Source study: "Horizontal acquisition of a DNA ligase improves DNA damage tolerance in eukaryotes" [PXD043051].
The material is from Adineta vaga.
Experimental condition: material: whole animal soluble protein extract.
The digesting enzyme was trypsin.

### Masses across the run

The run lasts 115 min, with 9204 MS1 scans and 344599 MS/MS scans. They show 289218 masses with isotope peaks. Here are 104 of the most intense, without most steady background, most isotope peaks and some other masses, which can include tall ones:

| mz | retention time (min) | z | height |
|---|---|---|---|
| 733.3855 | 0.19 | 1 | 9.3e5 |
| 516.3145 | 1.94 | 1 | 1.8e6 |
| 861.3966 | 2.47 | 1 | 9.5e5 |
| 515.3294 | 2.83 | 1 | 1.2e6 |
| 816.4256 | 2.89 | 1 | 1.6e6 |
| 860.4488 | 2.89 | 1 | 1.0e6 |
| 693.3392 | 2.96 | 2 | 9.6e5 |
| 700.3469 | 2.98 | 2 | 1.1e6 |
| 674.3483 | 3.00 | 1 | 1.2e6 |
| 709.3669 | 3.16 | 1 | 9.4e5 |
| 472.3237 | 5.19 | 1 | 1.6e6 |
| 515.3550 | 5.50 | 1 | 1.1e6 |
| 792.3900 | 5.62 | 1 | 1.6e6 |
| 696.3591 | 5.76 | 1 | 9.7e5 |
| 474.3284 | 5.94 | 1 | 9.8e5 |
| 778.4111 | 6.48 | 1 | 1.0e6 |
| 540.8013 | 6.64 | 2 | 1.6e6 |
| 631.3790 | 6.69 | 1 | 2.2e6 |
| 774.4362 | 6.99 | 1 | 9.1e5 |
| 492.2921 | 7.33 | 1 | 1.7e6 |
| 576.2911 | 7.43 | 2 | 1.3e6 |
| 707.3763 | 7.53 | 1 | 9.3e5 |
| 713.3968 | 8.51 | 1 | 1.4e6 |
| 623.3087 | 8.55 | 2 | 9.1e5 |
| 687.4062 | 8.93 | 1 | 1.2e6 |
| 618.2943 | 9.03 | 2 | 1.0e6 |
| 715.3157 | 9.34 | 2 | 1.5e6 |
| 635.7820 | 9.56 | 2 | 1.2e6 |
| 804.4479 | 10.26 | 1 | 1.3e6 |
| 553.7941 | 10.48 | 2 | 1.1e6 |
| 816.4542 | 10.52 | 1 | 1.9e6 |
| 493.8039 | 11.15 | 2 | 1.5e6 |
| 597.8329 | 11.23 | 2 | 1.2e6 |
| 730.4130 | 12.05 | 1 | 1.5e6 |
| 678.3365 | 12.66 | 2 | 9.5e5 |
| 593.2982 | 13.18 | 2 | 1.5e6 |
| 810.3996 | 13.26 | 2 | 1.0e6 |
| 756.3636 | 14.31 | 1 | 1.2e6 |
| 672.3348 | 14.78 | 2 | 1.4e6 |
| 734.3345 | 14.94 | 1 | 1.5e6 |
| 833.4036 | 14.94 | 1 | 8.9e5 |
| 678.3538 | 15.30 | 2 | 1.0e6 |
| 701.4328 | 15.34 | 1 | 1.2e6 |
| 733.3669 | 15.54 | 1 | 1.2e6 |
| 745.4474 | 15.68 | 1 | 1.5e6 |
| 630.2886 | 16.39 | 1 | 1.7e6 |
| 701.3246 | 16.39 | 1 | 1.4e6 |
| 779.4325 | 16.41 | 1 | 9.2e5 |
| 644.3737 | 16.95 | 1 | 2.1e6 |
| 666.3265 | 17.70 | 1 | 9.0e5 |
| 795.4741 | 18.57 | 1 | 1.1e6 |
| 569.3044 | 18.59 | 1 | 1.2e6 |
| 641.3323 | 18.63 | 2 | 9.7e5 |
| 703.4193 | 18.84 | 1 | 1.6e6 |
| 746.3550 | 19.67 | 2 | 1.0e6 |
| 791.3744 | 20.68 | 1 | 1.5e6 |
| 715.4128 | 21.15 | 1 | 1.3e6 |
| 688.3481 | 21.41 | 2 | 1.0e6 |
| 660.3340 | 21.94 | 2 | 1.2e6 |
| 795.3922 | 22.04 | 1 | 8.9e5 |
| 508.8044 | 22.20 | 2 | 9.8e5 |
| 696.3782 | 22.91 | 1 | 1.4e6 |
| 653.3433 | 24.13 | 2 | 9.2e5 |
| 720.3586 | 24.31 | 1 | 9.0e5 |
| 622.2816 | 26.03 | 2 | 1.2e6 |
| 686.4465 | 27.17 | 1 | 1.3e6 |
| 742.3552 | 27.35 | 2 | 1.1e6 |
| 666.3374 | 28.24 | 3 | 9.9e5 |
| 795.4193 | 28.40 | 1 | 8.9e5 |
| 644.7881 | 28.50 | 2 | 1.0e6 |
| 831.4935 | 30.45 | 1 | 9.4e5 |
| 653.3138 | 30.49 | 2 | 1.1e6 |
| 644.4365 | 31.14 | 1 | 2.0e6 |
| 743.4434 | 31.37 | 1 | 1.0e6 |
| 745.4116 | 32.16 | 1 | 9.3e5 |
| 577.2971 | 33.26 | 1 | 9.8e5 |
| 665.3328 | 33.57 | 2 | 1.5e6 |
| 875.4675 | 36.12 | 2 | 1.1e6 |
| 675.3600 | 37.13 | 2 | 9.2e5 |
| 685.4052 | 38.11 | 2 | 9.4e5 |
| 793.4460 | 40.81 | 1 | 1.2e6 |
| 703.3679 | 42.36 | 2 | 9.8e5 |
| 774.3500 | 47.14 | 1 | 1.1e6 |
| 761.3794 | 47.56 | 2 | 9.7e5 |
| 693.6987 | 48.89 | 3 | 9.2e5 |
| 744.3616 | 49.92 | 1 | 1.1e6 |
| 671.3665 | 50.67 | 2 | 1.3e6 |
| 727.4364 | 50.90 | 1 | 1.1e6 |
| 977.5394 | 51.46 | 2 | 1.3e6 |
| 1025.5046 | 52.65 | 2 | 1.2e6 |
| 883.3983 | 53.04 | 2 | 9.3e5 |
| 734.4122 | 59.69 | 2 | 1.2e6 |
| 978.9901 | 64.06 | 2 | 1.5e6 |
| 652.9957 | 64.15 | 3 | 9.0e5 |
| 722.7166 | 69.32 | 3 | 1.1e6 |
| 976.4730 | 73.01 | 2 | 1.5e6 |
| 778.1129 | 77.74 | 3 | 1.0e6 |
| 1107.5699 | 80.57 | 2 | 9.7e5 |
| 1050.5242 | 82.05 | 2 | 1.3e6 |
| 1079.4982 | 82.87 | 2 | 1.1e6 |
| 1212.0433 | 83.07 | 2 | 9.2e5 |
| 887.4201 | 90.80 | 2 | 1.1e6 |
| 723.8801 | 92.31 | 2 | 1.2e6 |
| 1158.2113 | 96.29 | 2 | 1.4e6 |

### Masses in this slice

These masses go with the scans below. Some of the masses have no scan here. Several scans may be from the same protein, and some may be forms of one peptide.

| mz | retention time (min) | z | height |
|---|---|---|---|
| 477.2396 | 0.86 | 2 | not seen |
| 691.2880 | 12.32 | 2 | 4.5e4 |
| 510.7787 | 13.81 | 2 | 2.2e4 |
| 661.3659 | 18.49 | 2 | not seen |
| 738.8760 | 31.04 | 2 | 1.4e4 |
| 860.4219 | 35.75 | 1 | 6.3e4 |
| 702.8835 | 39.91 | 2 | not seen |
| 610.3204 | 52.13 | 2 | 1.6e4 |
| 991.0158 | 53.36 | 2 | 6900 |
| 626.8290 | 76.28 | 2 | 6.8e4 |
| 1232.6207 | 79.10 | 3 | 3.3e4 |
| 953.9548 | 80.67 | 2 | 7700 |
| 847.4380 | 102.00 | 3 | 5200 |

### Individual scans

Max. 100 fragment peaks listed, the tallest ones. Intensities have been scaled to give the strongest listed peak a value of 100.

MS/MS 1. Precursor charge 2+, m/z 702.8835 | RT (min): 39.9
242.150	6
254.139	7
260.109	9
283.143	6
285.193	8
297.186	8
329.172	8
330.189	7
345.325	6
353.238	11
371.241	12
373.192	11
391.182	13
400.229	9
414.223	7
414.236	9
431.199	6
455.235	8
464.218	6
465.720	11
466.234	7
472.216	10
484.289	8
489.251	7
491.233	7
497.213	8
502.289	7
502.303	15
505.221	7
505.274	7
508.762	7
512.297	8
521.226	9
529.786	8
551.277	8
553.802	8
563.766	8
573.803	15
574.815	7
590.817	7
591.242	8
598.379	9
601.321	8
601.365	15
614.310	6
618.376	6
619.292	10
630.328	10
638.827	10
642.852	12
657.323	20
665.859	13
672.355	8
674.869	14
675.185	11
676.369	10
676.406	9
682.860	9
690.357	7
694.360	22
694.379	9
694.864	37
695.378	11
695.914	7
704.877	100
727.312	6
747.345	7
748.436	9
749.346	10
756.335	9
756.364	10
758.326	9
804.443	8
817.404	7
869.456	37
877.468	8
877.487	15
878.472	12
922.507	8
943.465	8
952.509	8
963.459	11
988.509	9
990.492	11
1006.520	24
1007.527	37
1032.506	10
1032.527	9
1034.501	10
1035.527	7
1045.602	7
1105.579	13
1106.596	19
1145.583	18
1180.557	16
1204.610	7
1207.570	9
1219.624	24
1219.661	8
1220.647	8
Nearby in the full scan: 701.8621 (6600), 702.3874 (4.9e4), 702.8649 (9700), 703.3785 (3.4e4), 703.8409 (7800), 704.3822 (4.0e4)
Fragment annotation:
- 502.303: y4
- 601.365: y5
- 748.436: y6
- 877.468: y7
- 1006.520: y8
- 1105.579: y9
- 1219.624: y10
- 657.323: b6
- 484.289: y4-H2O
- 988.509: y8-H2O
- 601.321: y10-H2O++
- 665.859: y11-NH3++
- 283.143: b3-NH3
- 694.360: precursor-NH3++
- 694.864: precursor-NH3++ M+1
Best hit: GKNVEEFVNQLK
Probability correct: 95%
From: Coatomer subunit delta (EDS130_LOCUS10157, A0A814A4F9, Adineta ricciae)

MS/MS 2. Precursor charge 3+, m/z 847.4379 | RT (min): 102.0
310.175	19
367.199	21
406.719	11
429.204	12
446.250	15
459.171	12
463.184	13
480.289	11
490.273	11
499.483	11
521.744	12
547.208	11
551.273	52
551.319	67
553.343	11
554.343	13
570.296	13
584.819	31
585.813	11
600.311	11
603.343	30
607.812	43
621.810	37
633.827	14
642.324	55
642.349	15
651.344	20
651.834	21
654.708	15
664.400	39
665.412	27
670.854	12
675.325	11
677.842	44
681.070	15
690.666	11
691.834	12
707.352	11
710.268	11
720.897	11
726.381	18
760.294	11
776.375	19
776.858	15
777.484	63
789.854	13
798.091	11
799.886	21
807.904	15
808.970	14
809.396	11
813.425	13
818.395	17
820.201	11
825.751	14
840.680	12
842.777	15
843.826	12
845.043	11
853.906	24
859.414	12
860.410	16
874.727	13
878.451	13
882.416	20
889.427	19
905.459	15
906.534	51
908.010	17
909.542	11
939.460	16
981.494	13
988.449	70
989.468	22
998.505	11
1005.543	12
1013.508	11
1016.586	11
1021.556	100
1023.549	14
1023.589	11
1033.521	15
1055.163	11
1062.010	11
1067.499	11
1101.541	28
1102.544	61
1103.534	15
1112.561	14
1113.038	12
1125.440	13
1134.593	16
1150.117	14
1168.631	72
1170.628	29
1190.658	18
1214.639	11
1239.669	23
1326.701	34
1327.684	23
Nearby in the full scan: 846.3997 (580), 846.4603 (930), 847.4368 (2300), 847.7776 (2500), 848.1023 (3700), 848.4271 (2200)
Fragment annotation: -
Best hit: unknown

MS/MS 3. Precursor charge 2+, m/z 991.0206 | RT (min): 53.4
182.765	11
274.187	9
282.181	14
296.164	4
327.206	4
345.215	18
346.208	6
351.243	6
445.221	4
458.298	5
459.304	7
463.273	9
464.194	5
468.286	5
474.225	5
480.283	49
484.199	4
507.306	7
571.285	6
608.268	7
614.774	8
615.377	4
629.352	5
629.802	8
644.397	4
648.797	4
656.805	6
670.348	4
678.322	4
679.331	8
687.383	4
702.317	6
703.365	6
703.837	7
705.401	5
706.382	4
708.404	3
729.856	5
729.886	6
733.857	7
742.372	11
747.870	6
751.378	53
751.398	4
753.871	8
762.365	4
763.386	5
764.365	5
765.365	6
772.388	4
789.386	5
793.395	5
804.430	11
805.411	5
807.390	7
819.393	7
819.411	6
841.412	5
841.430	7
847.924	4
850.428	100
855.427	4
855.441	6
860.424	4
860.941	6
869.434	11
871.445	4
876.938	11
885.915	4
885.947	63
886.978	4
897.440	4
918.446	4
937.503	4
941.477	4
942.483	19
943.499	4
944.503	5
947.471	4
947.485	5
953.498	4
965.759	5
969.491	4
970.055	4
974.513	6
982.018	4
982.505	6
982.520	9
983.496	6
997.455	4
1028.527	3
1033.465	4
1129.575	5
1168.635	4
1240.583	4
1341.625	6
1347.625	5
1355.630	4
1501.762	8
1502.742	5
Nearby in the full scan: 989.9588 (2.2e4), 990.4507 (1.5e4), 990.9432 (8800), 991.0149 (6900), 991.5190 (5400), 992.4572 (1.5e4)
Fragment annotation:
- 345.215: y3
- 458.298: y4
- 644.397: y6
- 804.430: y7
- 941.477: y8
- 1028.527: y9
- 1129.575: y10
- 1501.762: y13
- 751.378: y13++
- 850.428: y15++
- 885.947: y16++
- 942.483: y17++
- 282.181: b3
- 480.283: b5
- 705.401: b7
- 953.498: b9
- 762.365: b14++
- 869.434: b16++
- 327.206: y3-H2O
- 742.372: y13-H2O++
- 793.395: y14-NH3++
- 841.430: y15-H2O++
- 876.938: y16-H2O++
- 687.383: b7-H2O
- 703.837: b13-H2O++
- 753.871: b14-NH3++
- 860.424: b16-H2O++
- 982.018: precursor-H2O++
- 982.505: precursor-NH3++
- 484.199: internal HC(+57.02)SV
- 571.285: internal PTPQF
Best hit: PIAPTPQFTSHC(+57.02)SVITPK
Probability correct: 99%
From: TASOR pseudo-PARP domain-containing protein (XAT740_LOCUS13607, A0A814HDY5, Adineta ricciae)

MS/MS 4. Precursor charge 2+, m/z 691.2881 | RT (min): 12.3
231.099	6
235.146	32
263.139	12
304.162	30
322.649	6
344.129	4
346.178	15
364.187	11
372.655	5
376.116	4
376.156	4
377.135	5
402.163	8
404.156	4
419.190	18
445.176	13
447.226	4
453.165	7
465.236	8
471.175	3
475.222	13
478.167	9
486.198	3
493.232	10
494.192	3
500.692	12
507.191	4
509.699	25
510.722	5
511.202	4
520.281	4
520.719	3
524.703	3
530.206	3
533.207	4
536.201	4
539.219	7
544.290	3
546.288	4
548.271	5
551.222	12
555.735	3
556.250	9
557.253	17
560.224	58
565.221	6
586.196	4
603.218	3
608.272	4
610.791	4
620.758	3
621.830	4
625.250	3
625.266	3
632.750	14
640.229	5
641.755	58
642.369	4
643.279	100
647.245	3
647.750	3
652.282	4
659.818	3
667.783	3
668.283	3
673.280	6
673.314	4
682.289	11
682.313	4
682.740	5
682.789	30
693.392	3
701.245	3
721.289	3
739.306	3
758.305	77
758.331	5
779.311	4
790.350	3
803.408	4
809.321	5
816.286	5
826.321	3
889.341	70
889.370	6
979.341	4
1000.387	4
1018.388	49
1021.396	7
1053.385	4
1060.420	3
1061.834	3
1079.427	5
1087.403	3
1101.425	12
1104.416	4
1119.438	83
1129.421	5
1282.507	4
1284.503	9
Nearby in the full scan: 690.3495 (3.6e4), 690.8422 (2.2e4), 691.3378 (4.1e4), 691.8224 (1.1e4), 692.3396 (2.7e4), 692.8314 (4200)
Fragment annotation: -
Best hit: not identified

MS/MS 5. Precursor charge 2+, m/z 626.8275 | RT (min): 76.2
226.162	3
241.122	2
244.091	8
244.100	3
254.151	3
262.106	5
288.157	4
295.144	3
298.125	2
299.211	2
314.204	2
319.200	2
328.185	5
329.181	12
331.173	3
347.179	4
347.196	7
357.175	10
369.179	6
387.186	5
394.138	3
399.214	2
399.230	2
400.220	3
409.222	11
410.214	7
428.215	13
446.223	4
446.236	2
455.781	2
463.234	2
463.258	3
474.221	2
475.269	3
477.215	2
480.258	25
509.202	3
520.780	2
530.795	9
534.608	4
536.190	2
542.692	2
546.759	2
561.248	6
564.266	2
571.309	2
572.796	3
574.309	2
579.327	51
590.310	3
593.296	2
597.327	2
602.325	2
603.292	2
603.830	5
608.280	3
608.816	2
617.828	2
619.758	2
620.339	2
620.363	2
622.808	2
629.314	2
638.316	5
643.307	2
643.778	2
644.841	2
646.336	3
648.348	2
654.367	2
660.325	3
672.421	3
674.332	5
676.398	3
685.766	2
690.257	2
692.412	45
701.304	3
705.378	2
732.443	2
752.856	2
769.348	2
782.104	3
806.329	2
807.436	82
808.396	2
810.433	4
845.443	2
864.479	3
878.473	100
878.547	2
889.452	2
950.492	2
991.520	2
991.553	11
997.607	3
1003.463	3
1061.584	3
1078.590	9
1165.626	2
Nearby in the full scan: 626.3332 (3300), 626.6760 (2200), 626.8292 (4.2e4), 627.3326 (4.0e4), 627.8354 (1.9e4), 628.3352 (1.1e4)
Fragment annotation: -
Best hit: unassigned

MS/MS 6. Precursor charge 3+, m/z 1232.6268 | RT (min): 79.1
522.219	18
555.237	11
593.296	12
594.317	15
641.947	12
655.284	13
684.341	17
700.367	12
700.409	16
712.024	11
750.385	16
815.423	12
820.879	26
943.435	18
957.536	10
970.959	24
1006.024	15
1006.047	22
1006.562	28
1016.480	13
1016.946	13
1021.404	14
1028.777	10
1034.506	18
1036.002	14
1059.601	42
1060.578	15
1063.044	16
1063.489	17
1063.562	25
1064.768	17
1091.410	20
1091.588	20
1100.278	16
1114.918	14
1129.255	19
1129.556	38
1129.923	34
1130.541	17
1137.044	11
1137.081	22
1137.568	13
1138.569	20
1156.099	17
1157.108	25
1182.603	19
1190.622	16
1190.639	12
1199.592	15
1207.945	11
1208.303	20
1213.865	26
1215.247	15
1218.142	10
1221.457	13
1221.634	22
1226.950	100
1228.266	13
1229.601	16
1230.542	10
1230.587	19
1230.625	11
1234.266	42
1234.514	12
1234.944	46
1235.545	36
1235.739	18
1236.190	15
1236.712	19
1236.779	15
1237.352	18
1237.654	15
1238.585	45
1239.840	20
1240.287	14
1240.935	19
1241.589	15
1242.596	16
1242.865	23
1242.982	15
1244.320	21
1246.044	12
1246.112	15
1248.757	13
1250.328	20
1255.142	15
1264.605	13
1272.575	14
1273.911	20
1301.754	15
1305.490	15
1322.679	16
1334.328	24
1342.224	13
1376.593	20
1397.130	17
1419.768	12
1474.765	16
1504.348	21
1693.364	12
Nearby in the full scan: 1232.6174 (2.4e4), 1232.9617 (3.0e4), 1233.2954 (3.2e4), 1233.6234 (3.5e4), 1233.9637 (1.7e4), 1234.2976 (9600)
Fragment annotation: -
Best hit: none found

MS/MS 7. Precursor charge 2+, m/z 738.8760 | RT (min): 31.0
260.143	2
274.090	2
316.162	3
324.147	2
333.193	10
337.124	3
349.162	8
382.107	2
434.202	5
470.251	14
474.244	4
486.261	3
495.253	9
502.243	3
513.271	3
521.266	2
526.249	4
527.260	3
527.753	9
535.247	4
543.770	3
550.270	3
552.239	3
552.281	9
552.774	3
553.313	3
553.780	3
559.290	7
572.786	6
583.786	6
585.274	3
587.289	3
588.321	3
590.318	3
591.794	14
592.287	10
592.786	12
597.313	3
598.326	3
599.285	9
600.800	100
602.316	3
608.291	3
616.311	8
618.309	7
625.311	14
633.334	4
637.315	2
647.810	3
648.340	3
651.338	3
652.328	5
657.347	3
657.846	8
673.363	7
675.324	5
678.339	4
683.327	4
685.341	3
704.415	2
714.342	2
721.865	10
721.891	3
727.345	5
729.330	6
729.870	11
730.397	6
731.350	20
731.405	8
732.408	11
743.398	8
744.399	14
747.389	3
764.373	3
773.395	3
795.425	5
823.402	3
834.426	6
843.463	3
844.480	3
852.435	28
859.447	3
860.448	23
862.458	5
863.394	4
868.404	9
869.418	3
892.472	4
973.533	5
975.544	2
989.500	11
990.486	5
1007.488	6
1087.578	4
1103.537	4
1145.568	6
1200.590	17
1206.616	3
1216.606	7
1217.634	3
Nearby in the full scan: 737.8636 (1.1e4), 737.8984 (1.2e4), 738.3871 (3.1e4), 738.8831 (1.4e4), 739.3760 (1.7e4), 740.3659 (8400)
Fragment annotation:
- 731.405: y7
- 860.448: y8
- 973.533: y9
- 1087.578: y10
- 1216.606: y11
- 260.143: b2
- 616.311: b5
- 1200.590: b11
- 600.800: b11++
- 599.285: b5-NH3
- 727.345: b6-H2O
- 591.794: b11-H2O++
- 592.287: b11-NH3++
- 588.321: a5
- 729.870: precursor-NH3++
- 592.786: b11-NH3++ M+1
- 732.408: y7 M+1
Best hit: MKENIELAEAATR isolated at M+1
Probability correct: 90%
From: TASOR pseudo-PARP domain-containing protein (XAT740_LOCUS13607, A0A814HDY5, Adineta ricciae)

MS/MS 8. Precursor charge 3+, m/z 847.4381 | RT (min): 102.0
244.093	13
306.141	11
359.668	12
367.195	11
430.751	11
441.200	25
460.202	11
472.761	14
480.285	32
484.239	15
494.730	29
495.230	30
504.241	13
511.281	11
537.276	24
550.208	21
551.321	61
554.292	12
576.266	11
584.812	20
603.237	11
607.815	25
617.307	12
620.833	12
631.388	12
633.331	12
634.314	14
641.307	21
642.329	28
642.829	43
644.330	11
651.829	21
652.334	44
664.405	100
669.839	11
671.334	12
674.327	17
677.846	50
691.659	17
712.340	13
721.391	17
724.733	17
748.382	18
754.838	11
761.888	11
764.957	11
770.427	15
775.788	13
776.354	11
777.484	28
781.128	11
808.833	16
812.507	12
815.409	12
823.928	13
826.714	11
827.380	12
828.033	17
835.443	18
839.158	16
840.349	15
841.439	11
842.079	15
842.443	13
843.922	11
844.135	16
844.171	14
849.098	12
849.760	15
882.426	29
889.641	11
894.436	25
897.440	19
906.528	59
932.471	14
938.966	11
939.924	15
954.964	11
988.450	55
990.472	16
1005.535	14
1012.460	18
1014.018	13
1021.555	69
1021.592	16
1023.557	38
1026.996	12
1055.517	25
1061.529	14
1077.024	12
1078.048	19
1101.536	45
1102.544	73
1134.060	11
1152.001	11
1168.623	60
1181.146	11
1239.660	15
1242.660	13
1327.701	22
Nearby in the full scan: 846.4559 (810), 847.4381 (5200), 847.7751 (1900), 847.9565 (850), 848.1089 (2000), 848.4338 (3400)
Fragment annotation: -
Best hit: unknown

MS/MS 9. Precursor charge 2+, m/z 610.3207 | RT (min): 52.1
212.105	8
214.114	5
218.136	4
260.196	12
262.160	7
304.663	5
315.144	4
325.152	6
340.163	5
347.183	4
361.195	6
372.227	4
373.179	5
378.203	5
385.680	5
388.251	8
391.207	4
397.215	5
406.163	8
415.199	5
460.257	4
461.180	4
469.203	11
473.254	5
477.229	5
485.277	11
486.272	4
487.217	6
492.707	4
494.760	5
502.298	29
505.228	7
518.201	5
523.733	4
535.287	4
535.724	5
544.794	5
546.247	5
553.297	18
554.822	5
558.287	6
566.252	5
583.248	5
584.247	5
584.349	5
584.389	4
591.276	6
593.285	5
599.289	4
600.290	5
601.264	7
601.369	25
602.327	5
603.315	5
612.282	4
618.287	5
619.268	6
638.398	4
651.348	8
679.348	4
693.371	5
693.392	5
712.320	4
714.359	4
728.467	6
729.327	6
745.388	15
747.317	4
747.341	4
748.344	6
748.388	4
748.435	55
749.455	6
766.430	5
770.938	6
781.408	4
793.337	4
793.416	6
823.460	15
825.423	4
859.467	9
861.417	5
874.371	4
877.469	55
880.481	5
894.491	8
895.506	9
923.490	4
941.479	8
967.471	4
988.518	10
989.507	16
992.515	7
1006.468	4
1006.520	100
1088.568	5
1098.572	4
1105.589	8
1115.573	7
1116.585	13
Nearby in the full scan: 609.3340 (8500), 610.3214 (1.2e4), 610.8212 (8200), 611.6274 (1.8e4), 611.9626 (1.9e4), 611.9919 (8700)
Relative to scan 1, the neutral mass is about 185.13 Da lighter. Shared peaks include that scan's y4, y5, y6, y7, y8 and y9.
Fragment annotation:
- 260.196: y2
- 388.251: y3
- 502.298: y4
- 601.369: y5
- 748.435: y6
- 877.469: y7
- 1006.520: y8
- 1105.589: y9
- 553.297: y9++
- 619.268: b5
- 485.277: y4-NH3
- 859.467: y7-H2O
- 988.518: y8-H2O
- 494.760: y8-H2O++
- 1088.568: y9-NH3
- 325.152: b3-H2O
- 601.264: b5-H2O
- 591.276: a5
- 406.163: internal EEF
- 505.228: internal VEEF
Best hit: NVEEFVNQLK
Probability correct: 99%
From: Coatomer subunit delta (EDS130_LOCUS10157, A0A814A4F9, Adineta ricciae)

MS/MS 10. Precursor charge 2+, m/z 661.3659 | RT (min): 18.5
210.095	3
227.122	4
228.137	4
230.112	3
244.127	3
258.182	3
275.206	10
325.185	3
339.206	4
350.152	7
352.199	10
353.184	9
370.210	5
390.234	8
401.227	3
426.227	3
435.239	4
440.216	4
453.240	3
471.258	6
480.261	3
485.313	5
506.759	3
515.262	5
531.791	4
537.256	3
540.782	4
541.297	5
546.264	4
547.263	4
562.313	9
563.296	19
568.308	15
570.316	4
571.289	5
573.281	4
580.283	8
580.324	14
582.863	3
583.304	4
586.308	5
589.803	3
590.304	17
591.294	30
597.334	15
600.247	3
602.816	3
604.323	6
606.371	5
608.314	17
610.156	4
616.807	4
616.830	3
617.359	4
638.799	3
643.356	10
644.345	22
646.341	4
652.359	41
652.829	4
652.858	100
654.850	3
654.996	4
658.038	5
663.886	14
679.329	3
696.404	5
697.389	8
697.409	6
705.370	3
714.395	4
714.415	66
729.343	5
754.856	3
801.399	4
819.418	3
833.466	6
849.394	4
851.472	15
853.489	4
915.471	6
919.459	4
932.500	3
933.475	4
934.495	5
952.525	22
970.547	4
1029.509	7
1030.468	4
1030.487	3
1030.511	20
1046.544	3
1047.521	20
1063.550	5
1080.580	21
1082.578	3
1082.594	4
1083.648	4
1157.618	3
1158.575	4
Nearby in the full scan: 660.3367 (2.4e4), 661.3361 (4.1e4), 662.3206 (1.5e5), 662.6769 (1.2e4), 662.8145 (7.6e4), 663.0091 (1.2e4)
Fragment annotation:
- 275.206: y2
- 390.234: y3
- 617.359: y5
- 714.415: y6
- 851.472: y7
- 952.525: y8
- 1080.580: y9
- 597.334: y10++
- 370.210: b3
- 471.258: b4
- 608.314: b5
- 705.370: b6
- 353.184: b6++
- 819.418: b7
- 932.500: b8
- 1047.521: b9
- 258.182: y2-NH3
- 485.313: y4-H2O
- 696.404: y6-H2O
- 697.389: y6-NH3
- 833.466: y7-H2O
- 934.495: y8-H2O
- 1063.550: y9-NH3
- 531.791: y9-H2O++
- 352.199: b3-H2O
- 453.240: b4-H2O
- 590.304: b5-H2O
- 591.294: b5-NH3
- 801.399: b7-H2O
- 915.471: b8-NH3
- 1029.509: b9-H2O
- 1030.487: b9-NH3
- 515.262: b9-H2O++
- 1157.618: b10-H2O
- 1158.575: b10-NH3
- 580.324: a5
- 652.359: precursor-H2O++
- 652.858: precursor-NH3++
- 230.112: internal QT
- 244.127: internal DK
- 325.185: internal PNI
- 440.216: internal PNID
- 568.308: internal PNIDK
Best hit: QLQTHPNIDKK
Probability correct: 99%
From: Coatomer subunit delta (EDS130_LOCUS10157, A0A814A4F9, Adineta ricciae)

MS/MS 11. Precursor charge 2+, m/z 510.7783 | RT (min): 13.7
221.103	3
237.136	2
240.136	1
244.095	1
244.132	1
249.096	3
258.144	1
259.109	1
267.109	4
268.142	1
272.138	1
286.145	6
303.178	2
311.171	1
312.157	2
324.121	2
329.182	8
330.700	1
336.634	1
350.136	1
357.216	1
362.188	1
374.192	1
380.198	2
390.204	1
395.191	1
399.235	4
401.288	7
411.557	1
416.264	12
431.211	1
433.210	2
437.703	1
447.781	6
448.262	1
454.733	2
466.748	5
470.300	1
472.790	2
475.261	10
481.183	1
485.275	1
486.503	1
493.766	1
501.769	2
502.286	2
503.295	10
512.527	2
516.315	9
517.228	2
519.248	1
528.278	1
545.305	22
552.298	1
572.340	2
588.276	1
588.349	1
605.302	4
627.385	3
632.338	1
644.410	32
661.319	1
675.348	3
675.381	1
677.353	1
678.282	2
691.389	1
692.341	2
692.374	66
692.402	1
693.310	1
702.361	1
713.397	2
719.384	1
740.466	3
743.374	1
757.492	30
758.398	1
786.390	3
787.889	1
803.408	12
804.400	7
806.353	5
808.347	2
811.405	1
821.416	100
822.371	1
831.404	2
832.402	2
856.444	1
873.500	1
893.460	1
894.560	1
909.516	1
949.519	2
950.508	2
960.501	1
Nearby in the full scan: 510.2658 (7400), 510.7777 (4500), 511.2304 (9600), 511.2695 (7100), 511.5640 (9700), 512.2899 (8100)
Fragment annotation:
- 303.178: y2
- 416.264: y3
- 545.305: y4
- 692.374: y5
- 821.416: y6
- 949.519: y7
- 475.261: y7++
- 329.182: b3
- 399.235: y3-NH3
- 528.278: y4-NH3
- 675.348: y5-NH3
- 803.408: y6-H2O
- 466.748: y7-NH3++
- 311.171: b3-H2O
- 312.157: b3-NH3
- 501.769: precursor-H2O++
- 240.136: internal KE-H2O
- 258.144: internal KE
- 390.204: internal FEL
- 519.248: internal EFEL
Best hit: AKEFELQR
Probability correct: 99%
From: Coatomer subunit delta (EDS130_LOCUS10157, A0A814A4F9, Adineta ricciae)

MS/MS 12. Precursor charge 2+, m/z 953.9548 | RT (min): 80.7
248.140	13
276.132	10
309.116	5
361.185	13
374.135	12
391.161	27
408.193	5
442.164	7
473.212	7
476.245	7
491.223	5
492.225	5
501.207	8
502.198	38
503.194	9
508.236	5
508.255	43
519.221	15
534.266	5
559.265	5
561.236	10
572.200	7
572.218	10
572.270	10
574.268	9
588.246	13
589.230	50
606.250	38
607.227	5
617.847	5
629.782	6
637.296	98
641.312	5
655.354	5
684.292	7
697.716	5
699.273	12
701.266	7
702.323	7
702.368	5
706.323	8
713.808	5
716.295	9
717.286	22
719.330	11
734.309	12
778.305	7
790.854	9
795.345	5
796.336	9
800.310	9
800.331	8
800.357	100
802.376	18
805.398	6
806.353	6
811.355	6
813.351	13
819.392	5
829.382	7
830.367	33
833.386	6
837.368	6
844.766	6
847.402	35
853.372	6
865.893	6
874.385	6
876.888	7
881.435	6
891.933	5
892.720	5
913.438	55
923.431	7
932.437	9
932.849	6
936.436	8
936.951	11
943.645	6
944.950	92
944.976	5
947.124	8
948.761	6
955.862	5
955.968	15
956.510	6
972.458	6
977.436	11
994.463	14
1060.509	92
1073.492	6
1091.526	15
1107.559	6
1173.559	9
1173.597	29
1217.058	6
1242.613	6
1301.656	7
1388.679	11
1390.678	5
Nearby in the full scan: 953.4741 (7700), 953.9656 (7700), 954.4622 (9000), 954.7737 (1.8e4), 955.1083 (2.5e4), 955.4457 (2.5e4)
Fragment annotation:
- 361.185: y3
- 508.255: y4
- 637.296: y5
- 800.357: y6
- 913.438: y7
- 1060.509: y8
- 1173.597: y9
- 1301.656: y10
- 1388.679: y11
- 276.132: b2
- 391.161: b3
- 519.221: b4
- 606.250: b5
- 734.309: b6
- 847.402: b7
- 994.463: b8
- 1107.559: b9
- 491.223: y4-NH3
- 374.135: b3-NH3
- 501.207: b4-H2O
- 502.198: b4-NH3
- 588.246: b5-H2O
- 589.230: b5-NH3
- 716.295: b6-H2O
- 717.286: b6-NH3
- 829.382: b7-H2O
- 830.367: b7-NH3
- 977.436: b8-NH3
- 248.140: a2
- 944.950: precursor-H2O++
Best hit: QFDQSQIFLYEFEGR
Probability correct: 99%
From: TASOR pseudo-PARP domain-containing protein (XAT740_LOCUS13607, A0A814HDY5, Adineta ricciae)

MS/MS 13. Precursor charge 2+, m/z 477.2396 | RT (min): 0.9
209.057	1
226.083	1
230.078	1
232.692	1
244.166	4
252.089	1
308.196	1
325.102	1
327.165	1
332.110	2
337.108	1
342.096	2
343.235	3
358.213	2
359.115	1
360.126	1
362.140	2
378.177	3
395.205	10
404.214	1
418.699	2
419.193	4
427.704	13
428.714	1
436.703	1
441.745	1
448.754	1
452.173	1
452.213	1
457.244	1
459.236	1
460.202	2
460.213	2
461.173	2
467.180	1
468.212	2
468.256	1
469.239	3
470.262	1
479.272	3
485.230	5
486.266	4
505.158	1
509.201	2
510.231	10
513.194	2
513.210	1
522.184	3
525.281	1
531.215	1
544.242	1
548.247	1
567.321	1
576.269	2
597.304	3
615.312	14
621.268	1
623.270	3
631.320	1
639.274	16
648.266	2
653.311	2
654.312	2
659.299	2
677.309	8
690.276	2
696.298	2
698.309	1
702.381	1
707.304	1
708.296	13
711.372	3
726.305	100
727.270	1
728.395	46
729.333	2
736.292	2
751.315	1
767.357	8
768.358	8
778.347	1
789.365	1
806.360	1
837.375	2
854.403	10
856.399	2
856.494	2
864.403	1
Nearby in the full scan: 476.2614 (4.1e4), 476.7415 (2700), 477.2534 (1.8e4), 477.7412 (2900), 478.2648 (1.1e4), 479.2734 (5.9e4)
Fragment annotation:
- 395.205: y3
- 510.231: y4
- 639.274: y5
- 726.305: y6
- 854.403: y7
- 427.704: y7++
- 378.177: y3-NH3
- 621.268: y5-H2O
- 708.296: y6-H2O
- 837.375: y7-NH3
- 418.699: y7-H2O++
- 419.193: y7-NH3++
- 332.110: internal SED
- 460.202: internal KSED
Best hit: VKSEDYGR
Probability correct: 95%
From: Coatomer subunit delta (EDS130_LOCUS10157, A0A814A4F9, Adineta ricciae)

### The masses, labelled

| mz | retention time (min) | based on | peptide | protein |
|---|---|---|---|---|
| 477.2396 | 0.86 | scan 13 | VKSEDYGR | Coatomer subunit delta (A0A814A4F9) |
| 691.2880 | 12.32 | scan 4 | unknown | - |
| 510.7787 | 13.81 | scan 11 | AKEFELQR | Coatomer subunit delta (A0A814A4F9) |
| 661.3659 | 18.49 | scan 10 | QLQTHPNIDKK | Coatomer subunit delta (A0A814A4F9) |
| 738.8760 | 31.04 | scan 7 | MKENIELAEAATR isolated at M+1 | TASOR pseudo-PARP domain-containing protein (A0A814HDY5) |
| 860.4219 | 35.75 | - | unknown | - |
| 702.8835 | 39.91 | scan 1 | GKNVEEFVNQLK | Coatomer subunit delta (A0A814A4F9) |
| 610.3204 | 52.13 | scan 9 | NVEEFVNQLK | Coatomer subunit delta (A0A814A4F9) |
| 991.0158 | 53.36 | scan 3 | PIAPTPQFTSHC(+57.02)SVITPK | TASOR pseudo-PARP domain-containing protein (A0A814HDY5) |
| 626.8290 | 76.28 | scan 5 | unknown | - |
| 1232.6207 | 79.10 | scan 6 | unknown | - |
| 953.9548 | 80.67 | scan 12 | QFDQSQIFLYEFEGR | TASOR pseudo-PARP domain-containing protein (A0A814HDY5) |
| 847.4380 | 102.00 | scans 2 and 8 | unknown | - |

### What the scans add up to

- Scans 1, 9, 10, 11 and 13: 5 peptides of Coatomer subunit delta (EDS130_LOCUS10157, A0A814A4F9, Adineta ricciae). These scans cover residues 163-170, 237-248, 317-324 and 338-348 of its 524 residues.
- Scans 3, 7 and 12: 3 peptides of TASOR pseudo-PARP domain-containing protein (XAT740_LOCUS13607, A0A814HDY5, Adineta ricciae). These scans cover residues 177-194, 202-216 and 274-286 of its 932 residues.